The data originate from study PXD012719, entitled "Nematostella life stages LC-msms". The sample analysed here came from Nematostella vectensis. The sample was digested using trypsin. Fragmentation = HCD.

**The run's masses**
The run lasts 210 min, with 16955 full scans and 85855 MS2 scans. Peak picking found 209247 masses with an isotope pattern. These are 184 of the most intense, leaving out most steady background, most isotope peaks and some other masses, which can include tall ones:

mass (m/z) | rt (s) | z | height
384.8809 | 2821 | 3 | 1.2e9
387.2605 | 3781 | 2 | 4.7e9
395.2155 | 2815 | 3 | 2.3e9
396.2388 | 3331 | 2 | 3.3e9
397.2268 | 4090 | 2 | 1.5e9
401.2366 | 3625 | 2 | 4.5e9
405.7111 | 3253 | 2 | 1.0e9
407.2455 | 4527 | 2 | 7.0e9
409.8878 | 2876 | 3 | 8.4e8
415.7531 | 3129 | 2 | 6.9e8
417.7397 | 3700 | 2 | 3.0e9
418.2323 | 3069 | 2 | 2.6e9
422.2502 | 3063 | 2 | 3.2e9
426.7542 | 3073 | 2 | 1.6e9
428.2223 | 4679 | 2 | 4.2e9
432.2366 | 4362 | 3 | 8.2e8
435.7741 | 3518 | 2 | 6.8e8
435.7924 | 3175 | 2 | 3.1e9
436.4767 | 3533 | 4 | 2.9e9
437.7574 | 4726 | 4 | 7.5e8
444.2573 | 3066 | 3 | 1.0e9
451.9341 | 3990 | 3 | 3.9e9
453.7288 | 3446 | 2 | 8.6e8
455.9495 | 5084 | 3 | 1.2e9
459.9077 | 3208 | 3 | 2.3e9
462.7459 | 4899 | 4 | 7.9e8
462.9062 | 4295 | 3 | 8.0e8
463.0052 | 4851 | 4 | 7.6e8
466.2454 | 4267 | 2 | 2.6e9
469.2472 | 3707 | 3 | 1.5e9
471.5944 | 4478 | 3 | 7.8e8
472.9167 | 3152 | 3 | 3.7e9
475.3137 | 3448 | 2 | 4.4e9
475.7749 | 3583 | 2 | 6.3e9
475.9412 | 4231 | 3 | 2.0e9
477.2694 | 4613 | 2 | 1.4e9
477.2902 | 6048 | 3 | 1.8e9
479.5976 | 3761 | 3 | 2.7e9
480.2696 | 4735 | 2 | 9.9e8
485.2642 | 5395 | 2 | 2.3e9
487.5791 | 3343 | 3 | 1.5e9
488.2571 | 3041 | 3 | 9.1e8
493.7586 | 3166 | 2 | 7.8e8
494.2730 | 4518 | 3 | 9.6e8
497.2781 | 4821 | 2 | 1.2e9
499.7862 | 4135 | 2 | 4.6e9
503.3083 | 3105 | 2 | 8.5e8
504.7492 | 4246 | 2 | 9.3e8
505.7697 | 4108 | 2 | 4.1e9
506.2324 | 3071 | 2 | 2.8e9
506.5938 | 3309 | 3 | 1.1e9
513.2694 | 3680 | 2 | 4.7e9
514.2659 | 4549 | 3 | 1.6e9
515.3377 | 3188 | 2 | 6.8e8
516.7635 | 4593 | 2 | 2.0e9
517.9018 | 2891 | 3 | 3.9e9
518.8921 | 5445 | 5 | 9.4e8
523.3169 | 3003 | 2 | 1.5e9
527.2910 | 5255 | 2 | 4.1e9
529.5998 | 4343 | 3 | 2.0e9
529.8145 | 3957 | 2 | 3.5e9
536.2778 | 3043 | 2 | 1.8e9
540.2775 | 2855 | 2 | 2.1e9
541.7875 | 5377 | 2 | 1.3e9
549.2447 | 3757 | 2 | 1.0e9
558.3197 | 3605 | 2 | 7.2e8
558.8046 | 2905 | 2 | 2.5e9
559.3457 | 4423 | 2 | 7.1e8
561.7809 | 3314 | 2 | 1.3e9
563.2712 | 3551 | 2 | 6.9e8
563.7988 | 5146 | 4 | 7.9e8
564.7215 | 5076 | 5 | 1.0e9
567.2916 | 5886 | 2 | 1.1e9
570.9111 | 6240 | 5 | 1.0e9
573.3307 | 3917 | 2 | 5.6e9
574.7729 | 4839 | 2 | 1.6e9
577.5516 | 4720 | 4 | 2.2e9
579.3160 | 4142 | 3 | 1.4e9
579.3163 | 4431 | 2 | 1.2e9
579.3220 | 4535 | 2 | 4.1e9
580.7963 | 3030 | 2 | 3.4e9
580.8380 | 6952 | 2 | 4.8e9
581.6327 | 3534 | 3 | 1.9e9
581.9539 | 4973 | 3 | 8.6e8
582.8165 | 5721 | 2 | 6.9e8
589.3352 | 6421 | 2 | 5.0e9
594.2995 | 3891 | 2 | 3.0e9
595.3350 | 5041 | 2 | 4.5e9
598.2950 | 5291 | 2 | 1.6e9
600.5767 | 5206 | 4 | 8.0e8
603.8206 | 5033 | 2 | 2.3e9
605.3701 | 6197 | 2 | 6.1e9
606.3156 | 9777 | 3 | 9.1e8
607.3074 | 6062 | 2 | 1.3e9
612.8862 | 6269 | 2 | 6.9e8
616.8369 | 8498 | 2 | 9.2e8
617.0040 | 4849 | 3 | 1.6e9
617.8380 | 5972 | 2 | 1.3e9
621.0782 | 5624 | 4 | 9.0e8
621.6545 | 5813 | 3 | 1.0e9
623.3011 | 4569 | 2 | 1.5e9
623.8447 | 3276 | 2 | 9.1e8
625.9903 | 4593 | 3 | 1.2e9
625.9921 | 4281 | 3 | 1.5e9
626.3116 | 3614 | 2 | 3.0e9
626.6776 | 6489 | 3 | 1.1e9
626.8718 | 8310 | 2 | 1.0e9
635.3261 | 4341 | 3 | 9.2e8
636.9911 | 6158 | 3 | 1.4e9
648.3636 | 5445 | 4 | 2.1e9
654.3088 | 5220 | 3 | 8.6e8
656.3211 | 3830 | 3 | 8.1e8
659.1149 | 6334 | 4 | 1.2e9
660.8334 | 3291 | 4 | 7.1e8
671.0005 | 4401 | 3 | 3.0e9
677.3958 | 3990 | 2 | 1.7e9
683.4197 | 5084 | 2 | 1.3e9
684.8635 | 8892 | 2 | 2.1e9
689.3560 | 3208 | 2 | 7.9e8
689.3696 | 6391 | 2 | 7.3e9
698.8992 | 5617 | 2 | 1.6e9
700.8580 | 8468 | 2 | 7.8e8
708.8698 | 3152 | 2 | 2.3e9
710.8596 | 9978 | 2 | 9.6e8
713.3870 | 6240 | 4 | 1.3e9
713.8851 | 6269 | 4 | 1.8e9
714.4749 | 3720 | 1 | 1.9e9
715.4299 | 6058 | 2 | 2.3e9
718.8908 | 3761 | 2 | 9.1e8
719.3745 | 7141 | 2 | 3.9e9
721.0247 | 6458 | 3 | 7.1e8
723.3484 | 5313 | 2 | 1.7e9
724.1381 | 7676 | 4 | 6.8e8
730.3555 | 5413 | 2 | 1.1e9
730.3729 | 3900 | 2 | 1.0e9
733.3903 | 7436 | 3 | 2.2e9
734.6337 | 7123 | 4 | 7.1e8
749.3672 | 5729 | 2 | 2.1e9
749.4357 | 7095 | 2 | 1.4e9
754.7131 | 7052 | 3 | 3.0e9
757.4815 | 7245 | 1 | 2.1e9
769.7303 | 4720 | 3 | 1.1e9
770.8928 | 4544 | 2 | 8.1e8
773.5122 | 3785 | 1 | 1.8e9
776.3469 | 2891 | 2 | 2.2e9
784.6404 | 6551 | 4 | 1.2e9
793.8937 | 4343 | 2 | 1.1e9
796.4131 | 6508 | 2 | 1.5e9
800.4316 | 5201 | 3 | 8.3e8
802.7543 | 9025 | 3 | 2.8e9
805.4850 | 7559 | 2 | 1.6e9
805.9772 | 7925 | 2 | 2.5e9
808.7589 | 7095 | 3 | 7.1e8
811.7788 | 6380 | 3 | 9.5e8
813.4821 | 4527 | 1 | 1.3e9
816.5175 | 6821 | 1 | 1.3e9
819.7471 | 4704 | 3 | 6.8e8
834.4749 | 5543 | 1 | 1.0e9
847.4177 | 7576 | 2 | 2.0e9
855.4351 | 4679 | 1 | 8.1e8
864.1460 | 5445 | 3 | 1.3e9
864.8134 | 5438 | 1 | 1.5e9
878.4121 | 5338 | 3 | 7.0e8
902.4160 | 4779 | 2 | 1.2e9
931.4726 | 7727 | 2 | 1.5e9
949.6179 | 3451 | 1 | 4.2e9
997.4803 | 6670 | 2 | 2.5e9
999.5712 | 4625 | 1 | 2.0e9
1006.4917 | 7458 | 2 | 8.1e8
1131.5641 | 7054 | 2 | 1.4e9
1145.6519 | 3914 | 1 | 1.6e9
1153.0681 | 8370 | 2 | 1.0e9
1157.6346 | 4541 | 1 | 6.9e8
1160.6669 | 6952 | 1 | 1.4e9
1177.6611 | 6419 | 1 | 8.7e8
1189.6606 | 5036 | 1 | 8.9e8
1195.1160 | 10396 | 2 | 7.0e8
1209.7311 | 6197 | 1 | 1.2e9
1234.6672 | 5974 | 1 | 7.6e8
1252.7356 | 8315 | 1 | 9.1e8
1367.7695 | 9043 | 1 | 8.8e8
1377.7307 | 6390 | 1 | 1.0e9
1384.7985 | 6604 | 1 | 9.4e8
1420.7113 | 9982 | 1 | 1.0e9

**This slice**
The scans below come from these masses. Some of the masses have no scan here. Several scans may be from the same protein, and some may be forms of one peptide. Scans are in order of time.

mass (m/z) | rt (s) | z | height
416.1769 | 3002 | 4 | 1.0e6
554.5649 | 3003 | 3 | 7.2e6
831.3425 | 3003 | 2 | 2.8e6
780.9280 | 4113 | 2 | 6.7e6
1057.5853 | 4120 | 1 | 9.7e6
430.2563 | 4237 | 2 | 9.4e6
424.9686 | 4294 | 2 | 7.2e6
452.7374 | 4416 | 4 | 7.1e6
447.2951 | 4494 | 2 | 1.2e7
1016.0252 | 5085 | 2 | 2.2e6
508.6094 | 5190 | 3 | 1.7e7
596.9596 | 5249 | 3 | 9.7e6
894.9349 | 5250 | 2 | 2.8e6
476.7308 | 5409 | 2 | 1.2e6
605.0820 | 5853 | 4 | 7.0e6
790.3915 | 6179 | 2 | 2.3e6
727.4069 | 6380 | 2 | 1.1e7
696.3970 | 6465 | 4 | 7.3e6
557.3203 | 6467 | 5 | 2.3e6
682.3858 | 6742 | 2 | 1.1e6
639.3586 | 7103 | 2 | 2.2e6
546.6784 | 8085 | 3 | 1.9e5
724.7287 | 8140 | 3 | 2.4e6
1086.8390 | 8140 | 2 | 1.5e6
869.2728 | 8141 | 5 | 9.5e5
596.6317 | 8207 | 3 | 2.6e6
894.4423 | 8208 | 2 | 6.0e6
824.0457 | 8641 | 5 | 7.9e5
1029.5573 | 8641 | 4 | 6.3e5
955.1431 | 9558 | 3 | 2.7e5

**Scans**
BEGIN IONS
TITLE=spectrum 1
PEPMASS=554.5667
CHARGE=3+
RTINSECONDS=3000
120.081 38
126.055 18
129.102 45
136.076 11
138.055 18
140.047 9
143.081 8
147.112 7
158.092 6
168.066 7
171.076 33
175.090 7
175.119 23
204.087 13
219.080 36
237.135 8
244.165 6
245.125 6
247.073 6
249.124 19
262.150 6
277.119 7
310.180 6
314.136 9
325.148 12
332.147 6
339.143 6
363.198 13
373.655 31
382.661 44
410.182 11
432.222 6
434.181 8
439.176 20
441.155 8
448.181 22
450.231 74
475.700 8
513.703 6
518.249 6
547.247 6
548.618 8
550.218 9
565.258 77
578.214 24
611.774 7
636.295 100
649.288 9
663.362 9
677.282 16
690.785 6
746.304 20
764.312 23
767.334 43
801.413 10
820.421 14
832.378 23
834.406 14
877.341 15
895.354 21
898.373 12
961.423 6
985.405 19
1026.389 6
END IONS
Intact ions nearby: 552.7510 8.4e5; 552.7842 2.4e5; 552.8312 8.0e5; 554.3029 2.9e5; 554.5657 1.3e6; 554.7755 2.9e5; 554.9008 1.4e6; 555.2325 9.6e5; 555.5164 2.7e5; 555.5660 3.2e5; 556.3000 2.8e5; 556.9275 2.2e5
Fragment assignments: 175.12 -> y(1); 262.15 -> y(2); 363.20 -> y(3); 450.23 -> y(4); 565.26 -> y(5); 636.30 -> y(6); 767.33 -> y(7); 898.37 -> y(8); 985.41 -> y(9); 247.07 -> b(2); 441.16 -> b(4); 578.21 -> b(5); 677.28 -> b(6); 339.14 -> b(6)(2+); 764.31 -> b(7); 382.66 -> b(7)(2+); 895.35 -> b(8); 448.18 -> b(8)(2+); 1026.39 -> b(9); 513.70 -> b(9)(2+); 158.09 -> y(1)-NH3; 245.13 -> y(2)-NH3; 432.22 -> y(4)-H2O; 547.25 -> y(5)-H2O; 746.30 -> b(7)-H2O; 373.66 -> b(7)-H2O(2+); 877.34 -> b(8)-H2O; 439.18 -> b(8)-H2O(2+); 219.08 -> a(2); 550.22 -> a(5); 649.29 -> a(6); 237.14 -> int. HV; 332.15 -> int. GHH
Match: DMGHHVSMMADSTSR
Certainty: confident, 99%
Other contenders: none

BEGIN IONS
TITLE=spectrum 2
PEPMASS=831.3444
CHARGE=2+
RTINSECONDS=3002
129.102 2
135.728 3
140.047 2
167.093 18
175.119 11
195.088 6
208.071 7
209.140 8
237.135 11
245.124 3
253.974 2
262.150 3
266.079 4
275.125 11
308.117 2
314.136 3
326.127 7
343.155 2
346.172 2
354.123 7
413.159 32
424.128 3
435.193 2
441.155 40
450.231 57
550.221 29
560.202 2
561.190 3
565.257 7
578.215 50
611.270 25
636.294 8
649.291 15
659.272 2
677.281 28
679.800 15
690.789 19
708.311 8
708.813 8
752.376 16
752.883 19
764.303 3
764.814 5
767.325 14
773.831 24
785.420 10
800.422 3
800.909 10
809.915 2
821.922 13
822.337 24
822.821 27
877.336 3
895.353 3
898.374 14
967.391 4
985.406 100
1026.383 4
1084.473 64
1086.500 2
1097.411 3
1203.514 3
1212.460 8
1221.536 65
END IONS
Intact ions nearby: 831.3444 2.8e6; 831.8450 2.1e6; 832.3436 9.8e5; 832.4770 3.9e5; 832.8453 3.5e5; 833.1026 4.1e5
Same neutral mass as scan 1, at another charge and at about the same time. Shared peaks include scan 1's b(8), y(1), y(2), y(4), y(5), y(6), y(8) and y(9).
Fragment assignments: 175.12 -> y(1); 262.15 -> y(2); 450.23 -> y(4); 565.26 -> y(5); 636.29 -> y(6); 898.37 -> y(8); 985.41 -> y(9); 1084.47 -> y(10); 1221.54 -> y(11); 611.27 -> y(11)(2+); 679.80 -> y(12)(2+); 708.31 -> y(13)(2+); 773.83 -> y(14)(2+); 441.16 -> b(4); 578.22 -> b(5); 677.28 -> b(6); 895.35 -> b(8); 1212.46 -> b(11); 245.12 -> y(2)-NH3; 346.17 -> y(3)-NH3; 967.39 -> y(9)-H2O; 1203.51 -> y(11)-H2O; 560.20 -> b(5)-H2O; 659.27 -> b(6)-H2O; 877.34 -> b(8)-H2O; 413.16 -> a(4); 550.22 -> a(5); 649.29 -> a(6); 822.34 -> precursor-H2O(2+); 167.09 -> int. GH-CO; 195.09 -> int. GH; 209.14 -> int. HV-CO; 237.14 -> int. HV; 275.13 -> int. HH; 326.13 -> int. MGH; 708.81 -> y(13)(2+) 13C
Match: DMGHHVSMMADSTSR
Certainty: confident, 99%
Other contenders: none

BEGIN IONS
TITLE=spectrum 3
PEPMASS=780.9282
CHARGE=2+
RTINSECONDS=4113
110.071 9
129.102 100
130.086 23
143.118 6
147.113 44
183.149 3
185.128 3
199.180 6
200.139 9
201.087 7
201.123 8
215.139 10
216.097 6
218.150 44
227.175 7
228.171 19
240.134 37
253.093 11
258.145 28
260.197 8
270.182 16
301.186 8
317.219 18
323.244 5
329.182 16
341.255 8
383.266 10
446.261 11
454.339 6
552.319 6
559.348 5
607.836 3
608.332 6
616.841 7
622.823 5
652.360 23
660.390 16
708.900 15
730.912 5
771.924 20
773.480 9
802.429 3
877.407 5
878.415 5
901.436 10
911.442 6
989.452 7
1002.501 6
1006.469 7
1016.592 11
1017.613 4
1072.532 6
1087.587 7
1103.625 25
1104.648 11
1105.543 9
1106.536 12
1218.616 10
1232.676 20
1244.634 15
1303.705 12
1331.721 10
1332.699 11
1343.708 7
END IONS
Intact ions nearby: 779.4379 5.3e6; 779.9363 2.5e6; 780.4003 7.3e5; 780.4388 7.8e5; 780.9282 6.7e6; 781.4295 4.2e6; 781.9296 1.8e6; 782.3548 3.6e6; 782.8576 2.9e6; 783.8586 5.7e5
Fragment assignments: 147.11 -> y(1); 218.15 -> y(2); 317.22 -> y(3); 446.26 -> y(4); 559.35 -> y(5); 660.39 -> y(6); 773.48 -> y(7); 1016.59 -> y(9); 1103.63 -> y(10); 552.32 -> y(10)(2+); 1232.68 -> y(11); 616.84 -> y(11)(2+); 1303.71 -> y(12); 652.36 -> y(12)(2+); 708.90 -> y(13)(2+); 258.15 -> b(3); 329.18 -> b(4); 1002.50 -> b(10); 1244.63 -> b(12); 622.82 -> b(12)(2+); 1343.71 -> b(13); 129.10 -> y(1)-H2O; 130.09 -> y(1)-NH3; 200.14 -> y(2)-H2O; 201.12 -> y(2)-NH3; 607.84 -> y(11)-H2O(2+); 608.33 -> y(11)-NH3(2+); 240.13 -> b(3)-H2O; 301.19 -> a(4); 771.92 -> precursor-H2O(2+); 185.13 -> int. LA; 201.09 -> int. AE; 215.14 -> int. IT
Match: GSLAESDKITLEVAK
Certainty: confident, 99%
Other contenders: none

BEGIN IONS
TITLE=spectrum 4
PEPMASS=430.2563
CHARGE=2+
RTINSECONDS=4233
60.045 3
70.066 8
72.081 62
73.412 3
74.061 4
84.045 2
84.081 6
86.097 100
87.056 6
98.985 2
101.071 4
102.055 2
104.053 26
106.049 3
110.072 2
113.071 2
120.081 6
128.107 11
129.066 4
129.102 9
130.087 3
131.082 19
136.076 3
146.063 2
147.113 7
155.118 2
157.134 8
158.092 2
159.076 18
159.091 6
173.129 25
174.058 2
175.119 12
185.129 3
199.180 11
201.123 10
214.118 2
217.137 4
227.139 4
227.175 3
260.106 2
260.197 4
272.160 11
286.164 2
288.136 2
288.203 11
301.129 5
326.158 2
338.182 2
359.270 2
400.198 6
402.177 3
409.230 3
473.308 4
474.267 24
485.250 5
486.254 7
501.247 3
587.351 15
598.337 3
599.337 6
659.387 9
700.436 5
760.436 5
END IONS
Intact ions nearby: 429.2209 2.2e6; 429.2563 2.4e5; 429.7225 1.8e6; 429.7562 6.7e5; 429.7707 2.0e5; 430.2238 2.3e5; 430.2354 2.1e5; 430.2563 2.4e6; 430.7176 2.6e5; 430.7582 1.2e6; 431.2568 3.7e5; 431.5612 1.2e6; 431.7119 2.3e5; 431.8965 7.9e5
Fragment assignments: 147.11 -> y(1); 260.20 -> y(2); 473.31 -> y(4); 659.39 -> y(5); 760.44 -> y(6); 201.12 -> b(2); 501.25 -> b(4); 129.10 -> y(1)-H2O; 130.09 -> y(1)-NH3; 173.13 -> a(2); 214.12 -> int. NV; 288.14 -> int. TW; 301.13 -> int. WN; 400.20 -> int. WNV; 402.18 -> int. TWN; 72.08 -> Imm-V; 74.06 -> Imm-T; 84.08 -> Imm-K-NH3; 86.10 -> Imm-L/I; 87.06 -> Imm-N; 159.09 -> Imm-W
Match: VTWNVIK
Certainty: confident, 99%
Other contenders: none

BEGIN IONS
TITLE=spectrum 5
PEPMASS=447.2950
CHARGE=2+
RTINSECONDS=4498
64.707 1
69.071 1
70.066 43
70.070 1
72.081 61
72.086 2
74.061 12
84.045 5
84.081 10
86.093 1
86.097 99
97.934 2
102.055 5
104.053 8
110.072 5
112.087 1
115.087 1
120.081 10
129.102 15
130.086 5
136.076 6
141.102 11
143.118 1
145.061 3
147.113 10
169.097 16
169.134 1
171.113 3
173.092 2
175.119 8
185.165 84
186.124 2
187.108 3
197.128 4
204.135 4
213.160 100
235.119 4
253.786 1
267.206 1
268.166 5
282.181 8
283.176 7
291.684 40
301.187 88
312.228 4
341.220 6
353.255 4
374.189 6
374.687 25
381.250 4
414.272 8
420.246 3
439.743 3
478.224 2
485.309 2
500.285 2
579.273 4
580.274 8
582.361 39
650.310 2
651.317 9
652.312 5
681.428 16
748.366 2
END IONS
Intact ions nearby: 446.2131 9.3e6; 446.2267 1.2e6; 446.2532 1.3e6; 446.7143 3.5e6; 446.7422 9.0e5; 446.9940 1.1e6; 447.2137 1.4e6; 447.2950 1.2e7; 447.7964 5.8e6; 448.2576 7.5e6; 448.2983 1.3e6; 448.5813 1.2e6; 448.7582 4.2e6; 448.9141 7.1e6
Fragment assignments: 147.11 -> y(1); 204.14 -> y(2); 301.19 -> y(3); 414.27 -> y(4); 485.31 -> y(5); 582.36 -> y(6); 291.68 -> y(6)(2+); 681.43 -> y(7); 341.22 -> y(7)(2+); 213.16 -> b(2); 312.23 -> b(3); 129.10 -> y(1)-H2O; 130.09 -> y(1)-NH3; 186.12 -> y(2)-H2O; 187.11 -> y(2)-NH3; 283.18 -> y(3)-H2O; 185.17 -> a(2); 141.10 -> int. PA-CO; 169.10 -> int. PA; 169.13 -> int. VP-CO; 197.13 -> int. VP; 268.17 -> int. VPA; 282.18 -> int. PAL; 381.25 -> int. VPAL; 70.07 -> Imm-P; 72.08 -> Imm-V; 84.08 -> Imm-K-NH3; 86.10 -> Imm-L/I
Match: IVVPALPGK
Certainty: confident, 99%
Other contenders: none

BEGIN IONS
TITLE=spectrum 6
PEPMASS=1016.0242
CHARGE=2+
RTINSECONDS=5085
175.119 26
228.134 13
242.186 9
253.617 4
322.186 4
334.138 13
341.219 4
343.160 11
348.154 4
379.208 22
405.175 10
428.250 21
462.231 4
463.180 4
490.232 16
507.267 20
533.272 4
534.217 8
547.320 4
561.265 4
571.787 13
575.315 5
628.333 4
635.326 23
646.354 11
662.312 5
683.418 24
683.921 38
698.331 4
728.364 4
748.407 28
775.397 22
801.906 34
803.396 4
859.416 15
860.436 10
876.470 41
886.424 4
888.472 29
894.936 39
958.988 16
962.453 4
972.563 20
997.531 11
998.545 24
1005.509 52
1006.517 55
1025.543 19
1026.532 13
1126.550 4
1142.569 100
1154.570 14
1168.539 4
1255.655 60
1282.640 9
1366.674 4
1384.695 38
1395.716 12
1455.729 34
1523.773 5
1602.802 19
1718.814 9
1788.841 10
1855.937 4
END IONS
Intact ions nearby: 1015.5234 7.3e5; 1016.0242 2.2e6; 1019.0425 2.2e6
Fragment assignments: 175.12 -> y(1); 322.19 -> y(2); 379.21 -> y(3); 507.27 -> y(4); 635.33 -> y(5); 748.41 -> y(6); 876.47 -> y(7); 1005.51 -> y(8); 1142.57 -> y(9); 571.79 -> y(9)(2+); 1255.66 -> y(10); 628.33 -> y(10)(2+); 1384.70 -> y(11); 1455.73 -> y(12); 728.36 -> y(12)(2+); 1602.80 -> y(13); 801.91 -> y(13)(2+); 859.42 -> y(14)(2+); 894.94 -> y(15)(2+); 958.99 -> y(16)(2+); 242.19 -> b(2); 428.25 -> b(4); 575.32 -> b(5); 646.35 -> b(6); 775.40 -> b(7); 888.47 -> b(8); 1025.54 -> b(9); 1154.57 -> b(10); 1282.64 -> b(11); 1395.72 -> b(12); 1523.77 -> b(13); 1855.94 -> b(16); 1366.67 -> y(11)-H2O; 886.42 -> y(15)-NH3(2+); 547.32 -> a(5); 1006.52 -> precursor-H2O(2+); 334.14 -> int. ADF; 348.15 -> int. FAE; 405.18 -> int. ADFA; 462.23 -> int. KADF; 463.18 -> int. DFAE
Match: IKADFAELHEQLQQGFR at M+1
Certainty: confident, 99%
Other contenders: none

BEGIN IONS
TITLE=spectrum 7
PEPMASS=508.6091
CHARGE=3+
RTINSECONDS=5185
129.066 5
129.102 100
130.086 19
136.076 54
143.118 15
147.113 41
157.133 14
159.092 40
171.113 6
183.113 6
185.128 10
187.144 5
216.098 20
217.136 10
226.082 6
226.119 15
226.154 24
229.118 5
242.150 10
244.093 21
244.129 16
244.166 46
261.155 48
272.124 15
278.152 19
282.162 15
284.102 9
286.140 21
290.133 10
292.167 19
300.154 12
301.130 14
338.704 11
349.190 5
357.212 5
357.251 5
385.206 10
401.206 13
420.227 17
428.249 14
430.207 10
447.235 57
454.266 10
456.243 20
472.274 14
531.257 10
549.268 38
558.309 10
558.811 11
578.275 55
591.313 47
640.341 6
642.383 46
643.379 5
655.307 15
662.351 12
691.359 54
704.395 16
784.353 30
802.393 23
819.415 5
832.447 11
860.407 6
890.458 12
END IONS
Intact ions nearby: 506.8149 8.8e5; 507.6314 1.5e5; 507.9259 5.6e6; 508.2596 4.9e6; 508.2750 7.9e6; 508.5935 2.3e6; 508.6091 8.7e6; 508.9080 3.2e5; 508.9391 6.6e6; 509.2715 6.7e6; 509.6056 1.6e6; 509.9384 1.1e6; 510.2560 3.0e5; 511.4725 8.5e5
Fragment assignments: 147.11 -> y(1); 691.36 -> y(7); 261.16 -> b(2); 447.24 -> b(3); 578.28 -> b(4); 129.10 -> y(1)-H2O; 130.09 -> y(1)-NH3; 159.09 -> Imm-W
Match: FLWMVRIGGSTEK
Certainty: tentative, 45%
Other contenders: something else - tentative, 55%

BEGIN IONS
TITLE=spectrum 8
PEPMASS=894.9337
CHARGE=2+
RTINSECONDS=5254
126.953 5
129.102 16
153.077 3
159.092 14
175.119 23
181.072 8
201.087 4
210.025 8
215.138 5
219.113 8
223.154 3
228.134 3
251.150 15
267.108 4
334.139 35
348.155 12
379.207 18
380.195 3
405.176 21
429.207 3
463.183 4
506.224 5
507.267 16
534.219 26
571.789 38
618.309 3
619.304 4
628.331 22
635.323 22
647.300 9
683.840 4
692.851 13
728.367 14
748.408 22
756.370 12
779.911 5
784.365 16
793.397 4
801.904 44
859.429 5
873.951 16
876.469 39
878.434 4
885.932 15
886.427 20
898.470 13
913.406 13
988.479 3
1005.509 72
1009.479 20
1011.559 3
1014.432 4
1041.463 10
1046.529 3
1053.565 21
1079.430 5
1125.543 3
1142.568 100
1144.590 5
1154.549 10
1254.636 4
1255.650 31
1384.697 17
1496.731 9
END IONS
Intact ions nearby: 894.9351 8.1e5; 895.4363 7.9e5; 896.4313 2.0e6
Fragment assignments: 175.12 -> y(1); 379.21 -> y(3); 507.27 -> y(4); 635.32 -> y(5); 748.41 -> y(6); 876.47 -> y(7); 1005.51 -> y(8); 1142.57 -> y(9); 571.79 -> y(9)(2+); 1255.65 -> y(10); 628.33 -> y(10)(2+); 1384.70 -> y(11); 692.85 -> y(11)(2+); 728.37 -> y(12)(2+); 801.90 -> y(13)(2+); 334.14 -> b(3); 405.18 -> b(4); 534.22 -> b(5); 647.30 -> b(6); 784.37 -> b(7); 913.41 -> b(8); 1041.46 -> b(9); 1154.55 -> b(10); 988.48 -> y(8)-NH3; 1125.54 -> y(9)-NH3; 683.84 -> y(11)-H2O(2+); 793.40 -> y(13)-NH3(2+); 506.22 -> a(5); 619.30 -> a(6); 756.37 -> a(7); 885.93 -> precursor-H2O(2+); 886.43 -> precursor-NH3(2+); 201.09 -> int. AE; 219.11 -> int. FA; 223.15 -> int. LH-CO; 251.15 -> int. LH; 267.11 -> int. HE; 348.16 -> int. FAE; 380.20 -> int. ELH; 463.18 -> int. DFAE
Match: ADFAELHEQLQQGFR
Certainty: confident, 99%
Other contenders: none

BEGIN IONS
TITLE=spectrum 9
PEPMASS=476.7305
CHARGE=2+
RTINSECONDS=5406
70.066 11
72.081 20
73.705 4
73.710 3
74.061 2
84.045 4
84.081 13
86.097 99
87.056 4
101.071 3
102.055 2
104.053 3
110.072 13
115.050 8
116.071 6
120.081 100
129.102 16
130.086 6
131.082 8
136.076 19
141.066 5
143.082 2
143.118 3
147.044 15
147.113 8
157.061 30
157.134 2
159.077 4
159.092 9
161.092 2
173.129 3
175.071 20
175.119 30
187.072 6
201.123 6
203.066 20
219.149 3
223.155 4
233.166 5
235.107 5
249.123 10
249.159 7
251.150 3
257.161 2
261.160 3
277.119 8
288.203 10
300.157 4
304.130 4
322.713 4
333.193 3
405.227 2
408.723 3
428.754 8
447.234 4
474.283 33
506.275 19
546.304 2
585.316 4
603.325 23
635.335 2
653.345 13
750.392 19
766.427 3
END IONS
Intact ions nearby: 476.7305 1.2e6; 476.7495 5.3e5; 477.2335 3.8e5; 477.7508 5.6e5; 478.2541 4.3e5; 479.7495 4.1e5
Fragment assignments: 175.12 -> y(1); 288.20 -> y(2); 474.28 -> y(3); 603.33 -> y(4); 750.39 -> y(5); 203.07 -> b(2); 585.32 -> y(4)-H2O; 175.07 -> a(2); 249.12 -> int. FE-CO; 277.12 -> int. FE; 84.05 -> Imm-E-H2O; 86.10 -> Imm-L/I; 102.06 -> Imm-E; 120.08 -> Imm-F; 159.09 -> Imm-W
Match: SDFEWLR
Certainty: confident, 98%
Other contenders: none

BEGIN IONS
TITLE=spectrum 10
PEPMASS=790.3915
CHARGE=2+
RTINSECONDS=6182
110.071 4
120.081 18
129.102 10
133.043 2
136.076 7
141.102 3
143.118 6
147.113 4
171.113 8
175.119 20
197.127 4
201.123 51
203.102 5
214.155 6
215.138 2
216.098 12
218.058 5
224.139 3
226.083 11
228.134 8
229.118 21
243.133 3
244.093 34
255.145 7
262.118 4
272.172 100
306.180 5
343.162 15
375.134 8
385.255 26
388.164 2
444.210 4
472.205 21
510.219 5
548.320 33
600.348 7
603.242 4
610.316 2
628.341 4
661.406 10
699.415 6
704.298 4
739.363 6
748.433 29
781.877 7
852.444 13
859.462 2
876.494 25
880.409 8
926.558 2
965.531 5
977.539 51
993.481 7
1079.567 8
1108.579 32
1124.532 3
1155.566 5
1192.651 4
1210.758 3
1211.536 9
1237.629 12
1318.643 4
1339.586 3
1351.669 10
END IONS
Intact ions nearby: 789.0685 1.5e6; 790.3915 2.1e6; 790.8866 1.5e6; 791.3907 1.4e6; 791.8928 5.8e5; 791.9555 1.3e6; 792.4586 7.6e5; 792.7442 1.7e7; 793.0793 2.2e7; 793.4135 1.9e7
Fragment assignments: 175.12 -> y(1); 272.17 -> y(2); 385.26 -> y(3); 548.32 -> y(4); 661.41 -> y(5); 748.43 -> y(6); 876.49 -> y(7); 977.54 -> y(8); 1108.58 -> y(9); 1237.63 -> y(10); 1351.67 -> y(11); 229.12 -> b(2); 343.16 -> b(3); 472.21 -> b(4); 603.24 -> b(5); 704.30 -> b(6); 255.15 -> y(2)-NH3; 859.46 -> y(7)-NH3; 610.32 -> y(10)-H2O(2+); 201.12 -> a(2); 444.21 -> a(4); 781.88 -> precursor-NH3(2+); 216.10 -> int. QS; 226.08 -> int. NE-H2O; 228.13 -> int. IN; 244.09 -> int. NE; 375.13 -> int. NEM; 136.08 -> Imm-Y
Match: DINEMTQSIYIPR
Certainty: confident, 99%
Other contenders: none

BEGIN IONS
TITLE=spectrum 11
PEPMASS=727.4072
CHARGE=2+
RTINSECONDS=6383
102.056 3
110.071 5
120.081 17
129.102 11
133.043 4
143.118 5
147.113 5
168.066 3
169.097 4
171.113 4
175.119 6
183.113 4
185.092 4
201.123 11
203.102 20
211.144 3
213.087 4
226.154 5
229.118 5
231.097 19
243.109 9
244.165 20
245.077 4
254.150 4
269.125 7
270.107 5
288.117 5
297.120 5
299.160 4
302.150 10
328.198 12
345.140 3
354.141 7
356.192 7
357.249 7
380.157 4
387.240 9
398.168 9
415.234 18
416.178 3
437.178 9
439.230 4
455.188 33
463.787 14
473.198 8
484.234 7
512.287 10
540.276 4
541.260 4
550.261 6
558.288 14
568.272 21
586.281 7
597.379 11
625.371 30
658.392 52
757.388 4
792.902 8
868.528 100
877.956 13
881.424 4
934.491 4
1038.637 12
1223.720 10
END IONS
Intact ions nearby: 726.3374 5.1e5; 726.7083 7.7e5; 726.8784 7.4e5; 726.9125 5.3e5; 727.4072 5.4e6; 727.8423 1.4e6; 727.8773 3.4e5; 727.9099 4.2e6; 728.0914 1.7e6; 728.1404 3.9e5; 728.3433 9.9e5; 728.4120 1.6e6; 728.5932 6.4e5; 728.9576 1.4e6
Fragment assignments: 147.11 -> y(1); 244.17 -> y(2); 357.25 -> y(3); 658.39 -> y(6); 868.53 -> y(8); 1038.64 -> y(10); 1223.72 -> y(13); 231.10 -> b(2); 288.12 -> b(3); 345.14 -> b(4); 416.18 -> b(5); 473.20 -> b(6); 586.28 -> b(7); 129.10 -> y(1)-H2O; 226.15 -> y(2)-H2O; 213.09 -> b(2)-H2O; 270.11 -> b(3)-H2O; 398.17 -> b(5)-H2O; 455.19 -> b(6)-H2O; 568.27 -> b(7)-H2O; 203.10 -> a(2); 558.29 -> a(7); 143.12 -> int. GI-CO; 171.11 -> int. GI; 211.14 -> int. IP; 243.11 -> int. GGAG; 302.15 -> int. PGF; 415.23 -> int. LPGF; 512.29 -> int. PLPGF; 625.37 -> int. PLPGFL; 102.06 -> Imm-E; 120.08 -> Imm-F
Match: TEGGAGIPLPGFLPK
Certainty: confident, 99%
Other contenders: none

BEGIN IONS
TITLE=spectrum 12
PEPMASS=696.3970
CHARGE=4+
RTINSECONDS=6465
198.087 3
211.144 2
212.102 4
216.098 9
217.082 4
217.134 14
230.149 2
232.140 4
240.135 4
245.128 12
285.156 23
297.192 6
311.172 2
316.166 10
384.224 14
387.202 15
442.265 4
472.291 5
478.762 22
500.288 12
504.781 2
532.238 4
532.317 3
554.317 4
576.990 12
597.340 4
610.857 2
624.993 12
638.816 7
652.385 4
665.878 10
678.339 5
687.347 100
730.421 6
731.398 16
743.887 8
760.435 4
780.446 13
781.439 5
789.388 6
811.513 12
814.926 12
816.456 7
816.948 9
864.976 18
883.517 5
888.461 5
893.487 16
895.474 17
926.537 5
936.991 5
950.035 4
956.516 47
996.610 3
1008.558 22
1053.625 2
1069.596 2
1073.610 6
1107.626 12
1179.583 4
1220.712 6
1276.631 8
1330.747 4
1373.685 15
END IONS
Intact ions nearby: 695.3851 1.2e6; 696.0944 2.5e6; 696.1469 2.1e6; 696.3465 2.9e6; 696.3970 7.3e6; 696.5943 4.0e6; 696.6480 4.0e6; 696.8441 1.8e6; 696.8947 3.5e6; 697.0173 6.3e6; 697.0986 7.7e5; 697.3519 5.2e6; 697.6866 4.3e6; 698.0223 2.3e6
Fragment assignments: 811.51 -> y(7); 926.54 -> y(8); 1073.61 -> y(9); 1330.75 -> y(12); 665.88 -> y(12)(2+); 731.40 -> y(13)(2+); 816.46 -> y(15)(2+); 864.98 -> y(16)(2+); 576.99 -> y(16)(3+); 893.49 -> y(17)(2+); 950.04 -> y(18)(2+); 230.15 -> b(2); 883.52 -> b(8); 442.27 -> b(8)(2+); 996.61 -> b(9); 1053.63 -> b(10); 652.39 -> b(13)-NH3(2+); 212.10 -> int. GPG
Match: TKKPLSVELGPGIMGSIFDGIQRPLK at M+1
Certainty: fairly confident, 90%
Other contenders: none

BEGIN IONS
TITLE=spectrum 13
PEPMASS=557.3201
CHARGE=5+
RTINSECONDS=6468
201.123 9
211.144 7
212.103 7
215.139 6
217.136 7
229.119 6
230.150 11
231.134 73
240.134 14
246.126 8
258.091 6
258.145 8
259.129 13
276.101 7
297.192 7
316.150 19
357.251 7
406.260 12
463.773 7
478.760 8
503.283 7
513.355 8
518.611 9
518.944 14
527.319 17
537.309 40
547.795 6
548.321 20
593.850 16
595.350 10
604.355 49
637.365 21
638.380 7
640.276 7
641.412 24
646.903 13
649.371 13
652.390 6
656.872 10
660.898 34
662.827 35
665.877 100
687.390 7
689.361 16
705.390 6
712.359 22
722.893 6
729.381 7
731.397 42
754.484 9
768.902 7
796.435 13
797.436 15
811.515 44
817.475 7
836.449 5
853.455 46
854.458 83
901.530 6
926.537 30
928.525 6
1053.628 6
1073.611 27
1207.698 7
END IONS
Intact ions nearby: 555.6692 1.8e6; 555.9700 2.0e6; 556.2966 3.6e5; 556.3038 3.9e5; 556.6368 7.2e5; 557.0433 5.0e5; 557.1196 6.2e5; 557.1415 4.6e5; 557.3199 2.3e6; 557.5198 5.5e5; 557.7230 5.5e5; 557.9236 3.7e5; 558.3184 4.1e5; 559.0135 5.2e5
Fragment assignments: 357.25 -> y(3); 513.36 -> y(4); 641.41 -> y(5); 811.52 -> y(7); 406.26 -> y(7)(2+); 926.54 -> y(8); 463.77 -> y(8)(2+); 1073.61 -> y(9); 537.31 -> y(9)(2+); 593.85 -> y(10)(2+); 637.37 -> y(11)(2+); 665.88 -> y(12)(2+); 731.40 -> y(13)(2+); 230.15 -> b(2); 754.48 -> b(7); 1053.63 -> b(10); 527.32 -> b(10)(2+); 1207.70 -> b(12); 604.36 -> b(12)(2+); 660.90 -> b(13)(2+); 928.53 -> b(18)(2+); 656.87 -> y(12)-H2O(2+); 722.89 -> y(13)-NH3(2+); 638.38 -> b(6)-NH3; 595.35 -> b(12)-H2O(2+); 652.39 -> b(13)-NH3(2+); 201.12 -> int. LS; 211.14 -> int. PL; 212.10 -> int. GPG; 229.12 -> int. VE; 240.13 -> int. GSI-H2O; 258.09 -> int. MGS-H2O; 258.15 -> int. GSI; 276.10 -> int. MGS; 316.15 -> int. SVE
Match: TKKPLSVELGPGIMGSIFDGIQRPLK at M+1
Certainty: confident, 99%
Other contenders: none

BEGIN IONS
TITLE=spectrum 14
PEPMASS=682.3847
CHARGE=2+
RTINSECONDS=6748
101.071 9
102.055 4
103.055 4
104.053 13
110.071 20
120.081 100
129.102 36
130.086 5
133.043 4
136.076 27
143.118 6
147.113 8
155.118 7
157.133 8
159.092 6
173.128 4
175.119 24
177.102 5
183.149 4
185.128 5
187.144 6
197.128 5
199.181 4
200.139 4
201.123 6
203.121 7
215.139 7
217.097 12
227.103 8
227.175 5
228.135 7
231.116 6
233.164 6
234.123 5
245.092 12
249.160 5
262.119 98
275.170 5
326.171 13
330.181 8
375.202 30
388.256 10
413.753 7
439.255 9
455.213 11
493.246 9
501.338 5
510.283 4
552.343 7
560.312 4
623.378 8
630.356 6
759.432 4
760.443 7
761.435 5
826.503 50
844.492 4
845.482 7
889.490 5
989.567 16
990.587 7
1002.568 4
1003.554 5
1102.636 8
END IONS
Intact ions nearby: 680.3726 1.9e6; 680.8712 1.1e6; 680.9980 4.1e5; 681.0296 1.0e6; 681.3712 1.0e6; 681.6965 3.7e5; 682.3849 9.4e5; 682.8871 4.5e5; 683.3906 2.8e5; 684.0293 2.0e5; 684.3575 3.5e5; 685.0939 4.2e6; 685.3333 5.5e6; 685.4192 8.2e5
Fragment assignments: 147.11 -> y(1); 275.17 -> y(3); 388.26 -> y(4); 501.34 -> y(5); 826.50 -> y(8); 413.75 -> y(8)(2+); 989.57 -> y(9); 262.12 -> b(2); 375.20 -> b(3); 129.10 -> y(1)-H2O; 130.09 -> y(1)-NH3; 245.09 -> b(2)-NH3; 234.12 -> a(2); 157.13 -> int. LA-CO; 185.13 -> int. LA; 199.18 -> int. IL-CO; 200.14 -> int. NL-CO; 227.10 -> int. PE; 227.18 -> int. IL; 228.14 -> int. NL; 326.17 -> int. PEV; 439.26 -> int. PEVI; 623.38 -> int. PEVILA; 102.06 -> Imm-E; 120.08 -> Imm-F; 136.08 -> Imm-Y
Match: FNLYPEVILAGK
Certainty: confident, 99%
Other contenders: none

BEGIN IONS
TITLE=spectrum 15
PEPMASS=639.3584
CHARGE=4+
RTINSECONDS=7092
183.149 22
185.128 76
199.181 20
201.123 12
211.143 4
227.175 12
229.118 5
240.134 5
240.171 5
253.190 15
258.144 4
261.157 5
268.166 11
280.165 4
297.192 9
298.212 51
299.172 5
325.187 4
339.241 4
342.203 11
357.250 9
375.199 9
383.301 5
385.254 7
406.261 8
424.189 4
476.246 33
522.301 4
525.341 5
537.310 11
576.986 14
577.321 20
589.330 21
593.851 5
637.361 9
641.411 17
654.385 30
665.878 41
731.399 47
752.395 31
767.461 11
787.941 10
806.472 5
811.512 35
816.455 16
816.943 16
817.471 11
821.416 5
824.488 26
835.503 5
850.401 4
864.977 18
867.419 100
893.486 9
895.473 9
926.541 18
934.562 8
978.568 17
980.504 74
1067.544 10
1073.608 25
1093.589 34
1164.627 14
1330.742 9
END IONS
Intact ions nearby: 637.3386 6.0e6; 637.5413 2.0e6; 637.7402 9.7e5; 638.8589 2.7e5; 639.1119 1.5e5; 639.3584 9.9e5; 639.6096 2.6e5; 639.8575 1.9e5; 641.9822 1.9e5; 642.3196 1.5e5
Fragment assignments: 357.25 -> y(3); 641.41 -> y(5); 811.51 -> y(7); 406.26 -> y(7)(2+); 926.54 -> y(8); 1073.61 -> y(9); 537.31 -> y(9)(2+); 593.85 -> y(10)(2+); 637.36 -> y(11)(2+); 1330.74 -> y(12); 665.88 -> y(12)(2+); 731.40 -> y(13)(2+); 787.94 -> y(14)(2+); 816.46 -> y(15)(2+); 864.98 -> y(16)(2+); 576.99 -> y(16)(3+); 893.49 -> y(17)(2+); 339.24 -> b(3); 525.34 -> b(5); 654.39 -> b(6); 767.46 -> b(7); 824.49 -> b(8); 978.57 -> b(10); 806.47 -> b(8)-H2O; 240.13 -> int. GSI-H2O; 258.14 -> int. GSI; 268.17 -> int. LGP; 299.17 -> int. GIQ; 325.19 -> int. LGPG; 342.20 -> int. VEL; 577.32 -> y(16)(3+) 13C
Match: KPLSVELGPGIMGSIFDGIQRPLK at M+2
Certainty: fairly confident, 90%
Other contenders: none

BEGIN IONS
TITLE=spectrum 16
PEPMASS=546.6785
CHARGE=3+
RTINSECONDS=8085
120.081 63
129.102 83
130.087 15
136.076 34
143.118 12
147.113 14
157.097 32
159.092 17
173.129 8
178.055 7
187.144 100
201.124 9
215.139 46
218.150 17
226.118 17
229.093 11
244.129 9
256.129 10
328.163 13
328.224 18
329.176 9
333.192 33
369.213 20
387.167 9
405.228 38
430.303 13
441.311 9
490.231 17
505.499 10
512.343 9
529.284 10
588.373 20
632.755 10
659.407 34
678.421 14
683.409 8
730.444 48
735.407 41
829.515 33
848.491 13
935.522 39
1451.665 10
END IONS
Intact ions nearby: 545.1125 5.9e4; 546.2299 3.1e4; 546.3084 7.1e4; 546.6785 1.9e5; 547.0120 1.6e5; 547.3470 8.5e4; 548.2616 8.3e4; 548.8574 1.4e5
Fragment assignments: 147.11 -> y(1); 218.15 -> y(2); 430.30 -> y(4); 588.37 -> y(6); 659.41 -> y(7); 730.44 -> y(8); 829.52 -> y(9); 215.14 -> b(2); 328.22 -> b(3); 441.31 -> b(4); 129.10 -> y(1)-H2O; 130.09 -> y(1)-NH3; 201.12 -> y(2)-NH3; 678.42 -> b(7)-H2O; 187.14 -> a(2); 256.13 -> int. PSA; 369.21 -> int. LPSA
Match: TLLLPSAIVAASAVIAK
Certainty: confident, 99%
Other contenders: none

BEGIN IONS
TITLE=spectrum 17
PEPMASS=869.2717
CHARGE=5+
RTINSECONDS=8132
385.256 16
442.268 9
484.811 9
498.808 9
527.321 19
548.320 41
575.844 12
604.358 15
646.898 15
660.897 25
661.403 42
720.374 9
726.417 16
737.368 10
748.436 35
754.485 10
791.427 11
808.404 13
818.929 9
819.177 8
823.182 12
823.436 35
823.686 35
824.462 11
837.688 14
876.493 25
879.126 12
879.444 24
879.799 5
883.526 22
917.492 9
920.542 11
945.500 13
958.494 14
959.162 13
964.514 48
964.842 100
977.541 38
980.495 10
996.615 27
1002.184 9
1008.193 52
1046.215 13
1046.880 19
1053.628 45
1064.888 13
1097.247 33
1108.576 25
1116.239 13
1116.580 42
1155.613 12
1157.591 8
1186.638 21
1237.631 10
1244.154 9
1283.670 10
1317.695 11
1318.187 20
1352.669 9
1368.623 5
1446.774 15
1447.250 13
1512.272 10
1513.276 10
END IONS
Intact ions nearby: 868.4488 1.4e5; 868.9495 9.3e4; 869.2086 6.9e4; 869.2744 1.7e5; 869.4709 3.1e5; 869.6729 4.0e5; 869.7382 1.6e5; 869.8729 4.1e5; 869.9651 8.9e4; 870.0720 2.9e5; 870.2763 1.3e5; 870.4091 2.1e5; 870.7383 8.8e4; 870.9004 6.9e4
Against scan 10, the neutral mass is about 2762.55 Da heavier. The peaks in common include that scan's y(3), y(4), y(5), y(6), y(7), y(8), y(9) and y(10).
Fragment assignments: 385.26 -> y(3); 548.32 -> y(4); 661.40 -> y(5); 748.44 -> y(6); 876.49 -> y(7); 977.54 -> y(8); 1108.58 -> y(9); 1237.63 -> y(10); 1186.64 -> y(20)(2+); 791.43 -> y(20)(3+); 1244.15 -> y(21)(2+); 1317.70 -> y(22)(2+); 945.50 -> y(24)(3+); 964.51 -> y(25)(3+); 1008.19 -> y(26)(3+); 1064.89 -> y(28)(3+); 1097.25 -> y(29)(3+); 1116.24 -> y(30)(3+); 754.49 -> b(7); 883.53 -> b(8); 442.27 -> b(8)(2+); 996.62 -> b(9); 498.81 -> b(9)(2+); 1053.63 -> b(10); 527.32 -> b(10)(2+); 575.84 -> b(11)(2+); 604.36 -> b(12)(2+); 660.90 -> b(13)(2+); 726.42 -> b(14)(2+); 964.84 -> y(25)(3+) 13C; 1116.58 -> y(30)(3+) 13C; 1318.19 -> y(22)(2+) 13C
Match: TKKPLSVELGPGIMGSIFDGIQRPLKDINEMTQSIYIPR
Certainty: confident, 99%
Other contenders: none

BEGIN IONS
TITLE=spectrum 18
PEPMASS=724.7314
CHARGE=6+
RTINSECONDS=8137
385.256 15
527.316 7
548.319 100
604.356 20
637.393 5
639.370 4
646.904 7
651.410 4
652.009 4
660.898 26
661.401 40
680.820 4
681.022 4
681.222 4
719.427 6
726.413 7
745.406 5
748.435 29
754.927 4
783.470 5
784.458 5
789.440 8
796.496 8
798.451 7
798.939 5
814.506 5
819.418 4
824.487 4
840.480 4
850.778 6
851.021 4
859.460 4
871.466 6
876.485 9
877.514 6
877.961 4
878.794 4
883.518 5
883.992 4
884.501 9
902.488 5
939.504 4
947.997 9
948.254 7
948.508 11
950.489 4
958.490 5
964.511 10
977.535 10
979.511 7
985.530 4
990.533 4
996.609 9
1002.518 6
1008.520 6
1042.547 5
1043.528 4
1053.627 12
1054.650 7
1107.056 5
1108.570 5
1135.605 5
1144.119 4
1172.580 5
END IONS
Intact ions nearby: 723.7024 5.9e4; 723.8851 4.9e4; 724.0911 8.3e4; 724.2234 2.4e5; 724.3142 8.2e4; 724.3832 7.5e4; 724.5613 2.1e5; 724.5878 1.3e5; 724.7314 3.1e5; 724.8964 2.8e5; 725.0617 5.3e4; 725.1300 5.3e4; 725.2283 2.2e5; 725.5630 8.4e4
Fragment assignments: 385.26 -> y(3); 548.32 -> y(4); 661.40 -> y(5); 748.44 -> y(6); 876.49 -> y(7); 977.54 -> y(8); 1108.57 -> y(9); 878.79 -> y(22)(3+); 964.51 -> y(25)(3+); 883.52 -> b(8); 996.61 -> b(9); 1053.63 -> b(10); 527.32 -> b(10)(2+); 604.36 -> b(12)(2+); 660.90 -> b(13)(2+); 726.41 -> b(14)(2+); 754.93 -> b(15)(2+); 798.45 -> b(16)(2+); 859.46 -> y(7)-NH3; 950.49 -> y(16)-H2O(2+); 637.39 -> b(6)-H2O; 789.44 -> b(16)-H2O(2+); 639.37 -> int. PLSVEL
Match: TKKPLSVELGPGIMGSIFDGIQRPLKDINEMTQSIYIPR at M+1
Certainty: fairly confident, 85%
Other contenders: something else - doubtful, 15%

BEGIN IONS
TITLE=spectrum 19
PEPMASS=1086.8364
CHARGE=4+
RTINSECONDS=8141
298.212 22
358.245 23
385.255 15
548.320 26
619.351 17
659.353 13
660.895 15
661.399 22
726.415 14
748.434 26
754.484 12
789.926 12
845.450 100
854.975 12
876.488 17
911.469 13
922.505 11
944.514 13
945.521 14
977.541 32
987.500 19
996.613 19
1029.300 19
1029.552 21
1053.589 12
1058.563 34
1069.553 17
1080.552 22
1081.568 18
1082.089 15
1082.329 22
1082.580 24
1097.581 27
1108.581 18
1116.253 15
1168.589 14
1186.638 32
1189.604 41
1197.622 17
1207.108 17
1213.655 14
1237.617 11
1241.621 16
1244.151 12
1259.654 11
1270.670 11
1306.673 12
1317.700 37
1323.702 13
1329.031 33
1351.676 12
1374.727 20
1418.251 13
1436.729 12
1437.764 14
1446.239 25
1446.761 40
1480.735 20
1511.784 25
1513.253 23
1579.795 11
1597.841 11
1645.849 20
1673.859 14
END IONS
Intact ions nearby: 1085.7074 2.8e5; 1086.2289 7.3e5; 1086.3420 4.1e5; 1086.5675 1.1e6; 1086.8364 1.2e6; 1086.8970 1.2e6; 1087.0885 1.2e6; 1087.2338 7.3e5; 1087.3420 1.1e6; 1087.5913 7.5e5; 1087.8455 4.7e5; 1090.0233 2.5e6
Fragment assignments: 385.26 -> y(3); 548.32 -> y(4); 661.40 -> y(5); 748.43 -> y(6); 876.49 -> y(7); 977.54 -> y(8); 1108.58 -> y(9); 1237.62 -> y(10); 1351.68 -> y(11); 1579.80 -> y(13); 1186.64 -> y(20)(2+); 1244.15 -> y(21)(2+); 1317.70 -> y(22)(2+); 1446.24 -> y(25)(2+); 1511.78 -> y(26)(2+); 1673.86 -> y(30)(2+); 1116.25 -> y(30)(3+); 1329.03 -> y(36)(3+); 358.25 -> b(3); 754.48 -> b(7); 996.61 -> b(9); 660.90 -> b(13)(2+); 726.42 -> b(14)(2+); 854.98 -> b(17)(2+); 619.35 -> b(18)(3+); 1446.76 -> y(12)-H2O; 845.45 -> y(14)-H2O(2+); 1437.76 -> y(25)-NH3(2+); 789.93 -> b(16)-NH3(2+); 1082.09 -> precursor-NH3(4+)
Match: TKKPLSVELGPGIMGSIFDGIQRPLKDINEMTQSIYIPR at M+2
Certainty: fairly confident, 90%
Other contenders: none

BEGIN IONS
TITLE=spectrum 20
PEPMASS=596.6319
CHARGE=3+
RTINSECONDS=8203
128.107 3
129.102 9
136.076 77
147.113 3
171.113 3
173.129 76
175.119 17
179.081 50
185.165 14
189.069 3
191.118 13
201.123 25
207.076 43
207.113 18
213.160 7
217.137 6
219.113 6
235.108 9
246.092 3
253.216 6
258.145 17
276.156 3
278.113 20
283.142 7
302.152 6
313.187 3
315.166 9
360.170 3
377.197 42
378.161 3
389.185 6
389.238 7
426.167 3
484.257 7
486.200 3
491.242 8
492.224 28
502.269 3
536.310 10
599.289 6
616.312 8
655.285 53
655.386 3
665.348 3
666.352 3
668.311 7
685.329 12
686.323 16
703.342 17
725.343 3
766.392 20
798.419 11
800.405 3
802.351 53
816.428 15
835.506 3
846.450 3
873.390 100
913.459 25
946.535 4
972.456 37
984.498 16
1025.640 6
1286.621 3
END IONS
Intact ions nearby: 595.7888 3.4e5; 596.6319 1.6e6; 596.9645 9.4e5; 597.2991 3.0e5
Fragment assignments: 175.12 -> y(1); 377.20 -> y(3); 492.22 -> y(4); 655.29 -> y(5); 802.35 -> y(6); 873.39 -> y(7); 972.46 -> y(8); 1286.62 -> y(11); 201.12 -> b(2); 258.15 -> b(3); 389.19 -> b(4); 502.27 -> b(5); 703.34 -> b(7); 816.43 -> b(8); 360.17 -> y(3)-NH3; 484.26 -> b(5)-H2O; 685.33 -> b(7)-H2O; 686.32 -> b(7)-NH3; 798.42 -> b(8)-H2O; 173.13 -> a(2); 171.11 -> int. VA; 185.17 -> int. IV-CO; 189.07 -> int. GM; 191.12 -> int. AF-CO; 213.16 -> int. IV; 219.11 -> int. AF; 302.15 -> int. GML; 315.17 -> int. LSN; 426.17 -> int. FYD; 136.08 -> Imm-Y
Match: TVGMLSNIVAFYDMAR
Certainty: fairly confident, 95%
Other contenders: none

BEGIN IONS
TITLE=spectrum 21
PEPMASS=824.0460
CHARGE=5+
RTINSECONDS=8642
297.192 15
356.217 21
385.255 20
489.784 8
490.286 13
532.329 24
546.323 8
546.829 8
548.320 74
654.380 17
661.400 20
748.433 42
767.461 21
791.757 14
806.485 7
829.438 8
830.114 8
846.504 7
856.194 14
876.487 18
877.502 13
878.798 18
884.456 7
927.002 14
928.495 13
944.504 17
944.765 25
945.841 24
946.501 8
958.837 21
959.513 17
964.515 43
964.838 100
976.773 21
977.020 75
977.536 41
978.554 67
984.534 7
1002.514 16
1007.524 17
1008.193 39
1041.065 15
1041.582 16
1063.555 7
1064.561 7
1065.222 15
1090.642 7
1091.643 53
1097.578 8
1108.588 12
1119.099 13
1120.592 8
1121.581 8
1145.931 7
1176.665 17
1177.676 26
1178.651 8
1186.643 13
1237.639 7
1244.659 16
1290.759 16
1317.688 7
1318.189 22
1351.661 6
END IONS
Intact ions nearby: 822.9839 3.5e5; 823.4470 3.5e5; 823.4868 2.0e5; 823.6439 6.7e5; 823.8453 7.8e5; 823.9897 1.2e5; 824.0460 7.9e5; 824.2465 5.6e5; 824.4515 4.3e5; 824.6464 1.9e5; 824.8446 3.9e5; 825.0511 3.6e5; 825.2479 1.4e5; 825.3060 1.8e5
Fragment assignments: 385.26 -> y(3); 548.32 -> y(4); 661.40 -> y(5); 748.43 -> y(6); 876.49 -> y(7); 977.54 -> y(8); 1108.59 -> y(9); 1237.64 -> y(10); 1351.66 -> y(11); 959.51 -> y(16)(2+); 1186.64 -> y(20)(2+); 1317.69 -> y(22)(2+); 878.80 -> y(22)(3+); 964.52 -> y(25)(3+); 1008.19 -> y(26)(3+); 654.38 -> b(6); 767.46 -> b(7); 978.55 -> b(10); 489.78 -> b(10)(2+); 1091.64 -> b(11); 546.32 -> b(11)(2+); 806.49 -> b(8)-H2O; 490.29 -> b(10)(2+) 13C; 546.83 -> b(11)(2+) 13C; 1318.19 -> y(22)(2+) 13C
Match: KPLSVELGPGIMGSIFDGIQRPLKDINEMTQSIYIPR at M+3
Certainty: fairly confident, 90%
Other contenders: none

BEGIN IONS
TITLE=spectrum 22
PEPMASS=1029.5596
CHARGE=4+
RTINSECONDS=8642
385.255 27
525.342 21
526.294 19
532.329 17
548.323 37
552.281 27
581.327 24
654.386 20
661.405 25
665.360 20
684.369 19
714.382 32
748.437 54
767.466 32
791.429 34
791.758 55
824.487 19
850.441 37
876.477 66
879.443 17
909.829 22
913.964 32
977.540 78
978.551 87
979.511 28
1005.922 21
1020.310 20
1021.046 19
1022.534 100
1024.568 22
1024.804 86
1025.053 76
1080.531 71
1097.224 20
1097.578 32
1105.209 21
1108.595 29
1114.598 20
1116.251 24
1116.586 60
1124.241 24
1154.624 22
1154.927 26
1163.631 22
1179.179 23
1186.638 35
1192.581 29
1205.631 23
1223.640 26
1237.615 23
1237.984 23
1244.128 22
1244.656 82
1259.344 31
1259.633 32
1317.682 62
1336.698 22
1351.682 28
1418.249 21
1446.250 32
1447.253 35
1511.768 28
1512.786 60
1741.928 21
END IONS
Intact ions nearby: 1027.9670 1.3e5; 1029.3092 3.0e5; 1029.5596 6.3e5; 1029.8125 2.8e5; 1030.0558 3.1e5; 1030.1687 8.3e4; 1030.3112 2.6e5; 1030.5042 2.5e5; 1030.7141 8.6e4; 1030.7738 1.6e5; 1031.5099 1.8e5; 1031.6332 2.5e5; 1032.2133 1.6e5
Fragment assignments: 385.26 -> y(3); 548.32 -> y(4); 661.41 -> y(5); 748.44 -> y(6); 876.48 -> y(7); 977.54 -> y(8); 1108.60 -> y(9); 1237.62 -> y(10); 1351.68 -> y(11); 1186.64 -> y(20)(2+); 791.43 -> y(20)(3+); 1317.68 -> y(22)(2+); 1446.25 -> y(25)(2+); 1511.77 -> y(26)(2+); 1097.22 -> y(29)(3+); 1116.25 -> y(30)(3+); 525.34 -> b(5); 654.39 -> b(6); 767.47 -> b(7); 824.49 -> b(8); 978.55 -> b(10); 1741.93 -> b(17); 1024.57 -> precursor-H2O(4+); 1024.80 -> precursor-NH3(4+); 791.76 -> y(20)(3+) 13C; 1025.05 -> precursor-NH3(4+) 13C; 1116.59 -> y(30)(3+) 13C
Match: KPLSVELGPGIMGSIFDGIQRPLKDINEMTQSIYIPR at M+2
Certainty: confident, 99%
Other contenders: none

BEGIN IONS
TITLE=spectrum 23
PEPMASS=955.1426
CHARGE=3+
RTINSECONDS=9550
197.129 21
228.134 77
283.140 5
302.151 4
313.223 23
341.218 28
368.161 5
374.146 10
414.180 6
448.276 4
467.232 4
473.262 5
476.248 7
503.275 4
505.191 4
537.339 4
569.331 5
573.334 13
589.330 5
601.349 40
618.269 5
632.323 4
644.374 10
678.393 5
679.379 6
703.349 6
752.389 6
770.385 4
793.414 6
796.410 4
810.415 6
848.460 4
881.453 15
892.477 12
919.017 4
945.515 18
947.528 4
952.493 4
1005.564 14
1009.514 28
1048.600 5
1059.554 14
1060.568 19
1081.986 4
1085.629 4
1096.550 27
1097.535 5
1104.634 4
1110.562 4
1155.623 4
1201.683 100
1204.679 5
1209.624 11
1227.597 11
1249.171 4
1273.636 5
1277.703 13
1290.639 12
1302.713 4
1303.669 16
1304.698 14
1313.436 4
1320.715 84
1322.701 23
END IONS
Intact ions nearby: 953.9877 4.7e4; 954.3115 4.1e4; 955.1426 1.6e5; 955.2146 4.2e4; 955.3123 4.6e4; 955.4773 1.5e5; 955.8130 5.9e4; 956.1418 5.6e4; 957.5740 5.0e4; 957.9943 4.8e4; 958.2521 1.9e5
Fragment assignments: 679.38 -> y(5); 810.42 -> y(6); 881.45 -> y(7); 952.49 -> y(8); 1009.51 -> y(9); 1096.55 -> y(10); 1227.60 -> y(11); 368.16 -> b(3); 467.23 -> b(4); 770.39 -> b(7); 1110.56 -> b(11); 1209.62 -> b(12); 1322.70 -> b(13); 752.39 -> b(7)-H2O; 1304.70 -> b(13)-H2O
Match: FGYVFGVSGPVVIAENMSGAAMYELVR
Certainty: confident, 99%
Other contenders: none

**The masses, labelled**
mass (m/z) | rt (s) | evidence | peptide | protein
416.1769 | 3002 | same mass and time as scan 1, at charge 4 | DMGHHVSMMADSTSR | H(+)-transporting two-sector ATPase (A7SRN1)
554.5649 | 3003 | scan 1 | DMGHHVSMMADSTSR | H(+)-transporting two-sector ATPase (A7SRN1)
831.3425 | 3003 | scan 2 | DMGHHVSMMADSTSR | H(+)-transporting two-sector ATPase (A7SRN1)
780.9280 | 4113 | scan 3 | GSLAESDKITLEVAK | H(+)-transporting two-sector ATPase (A7SRN1)
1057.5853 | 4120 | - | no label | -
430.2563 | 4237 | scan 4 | VTWNVIK | H(+)-transporting two-sector ATPase (A7SRN1)
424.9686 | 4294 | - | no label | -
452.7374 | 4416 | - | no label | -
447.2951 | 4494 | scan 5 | IVVPALPGK | Sorting nexin-3 (A7SD93)
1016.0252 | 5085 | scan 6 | IKADFAELHEQLQQGFR at M+1 | H(+)-transporting two-sector ATPase (A7SRN1)
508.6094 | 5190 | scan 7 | FLWMVRIGGSTEK (only a guess) | Dolichyl-diphosphooligosaccharide--protein glycosyltransferase subunit STT3A (A7RQD2), if the peptide is right
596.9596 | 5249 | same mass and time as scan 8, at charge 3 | ADFAELHEQLQQGFR | H(+)-transporting two-sector ATPase (A7SRN1)
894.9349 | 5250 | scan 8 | ADFAELHEQLQQGFR | H(+)-transporting two-sector ATPase (A7SRN1)
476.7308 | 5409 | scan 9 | SDFEWLR | Sorting nexin-3 (A7SD93)
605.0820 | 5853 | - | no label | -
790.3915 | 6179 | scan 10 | DINEMTQSIYIPR | H(+)-transporting two-sector ATPase (A7SRN1)
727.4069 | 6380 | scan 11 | TEGGAGIPLPGFLPK | Dolichyl-diphosphooligosaccharide--protein glycosyltransferase subunit STT3A (A7RQD2)
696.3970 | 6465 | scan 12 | TKKPLSVELGPGIMGSIFDGIQRPLK at M+1 | H(+)-transporting two-sector ATPase (A7SRN1)
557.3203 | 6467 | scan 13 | TKKPLSVELGPGIMGSIFDGIQRPLK at M+1 | H(+)-transporting two-sector ATPase (A7SRN1)
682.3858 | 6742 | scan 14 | FNLYPEVILAGK | C-mannosyltransferase DPY19L1 (A7ST13)
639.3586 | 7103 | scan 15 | KPLSVELGPGIMGSIFDGIQRPLK at M+2 | H(+)-transporting two-sector ATPase (A7SRN1)
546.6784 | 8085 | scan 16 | TLLLPSAIVAASAVIAK | C-mannosyltransferase DPY19L1 (A7ST13)
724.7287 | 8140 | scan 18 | TKKPLSVELGPGIMGSIFDGIQRPLKDINEMTQSIYIPR at M+1 | H(+)-transporting two-sector ATPase (A7SRN1)
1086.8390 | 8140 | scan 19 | TKKPLSVELGPGIMGSIFDGIQRPLKDINEMTQSIYIPR at M+2 | H(+)-transporting two-sector ATPase (A7SRN1)
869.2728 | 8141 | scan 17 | TKKPLSVELGPGIMGSIFDGIQRPLKDINEMTQSIYIPR | H(+)-transporting two-sector ATPase (A7SRN1)
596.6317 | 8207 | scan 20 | TVGMLSNIVAFYDMAR | H(+)-transporting two-sector ATPase (A7SRN1)
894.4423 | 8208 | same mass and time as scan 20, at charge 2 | TVGMLSNIVAFYDMAR | H(+)-transporting two-sector ATPase (A7SRN1)
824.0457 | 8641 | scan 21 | KPLSVELGPGIMGSIFDGIQRPLKDINEMTQSIYIPR at M+3 | H(+)-transporting two-sector ATPase (A7SRN1)
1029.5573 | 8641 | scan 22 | KPLSVELGPGIMGSIFDGIQRPLKDINEMTQSIYIPR at M+2 | H(+)-transporting two-sector ATPase (A7SRN1)
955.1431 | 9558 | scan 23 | FGYVFGVSGPVVIAENMSGAAMYELVR | H(+)-transporting two-sector ATPase (A7SRN1)

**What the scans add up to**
- Scans 1, 2, 3, 4, 6, 8, 10, 12, 13, 15, 17, 18, 19, 20, 21, 22 and 23: 12 peptides of H(+)-transporting two-sector ATPase (NEMVEDRAFT_v1g246966, A7SRN1). These scans cover residues 17-43, 81-119, 337-351, 497-511, 535-550, 563-569 and 595-611 of its 615 residues.
- Scans 5 and 9: 2 peptides of Sorting nexin-3 (NEMVEDRAFT_v1g244464, A7SD93). These scans cover residues 78-84 and 93-101 of its 168 residues.
- Scans 14 and 16: 2 peptides of C-mannosyltransferase DPY19L1 (NEMVEDRAFT_v1g247236, A7ST13). These scans cover residues 138-149 and 433-449 of its 716 residues.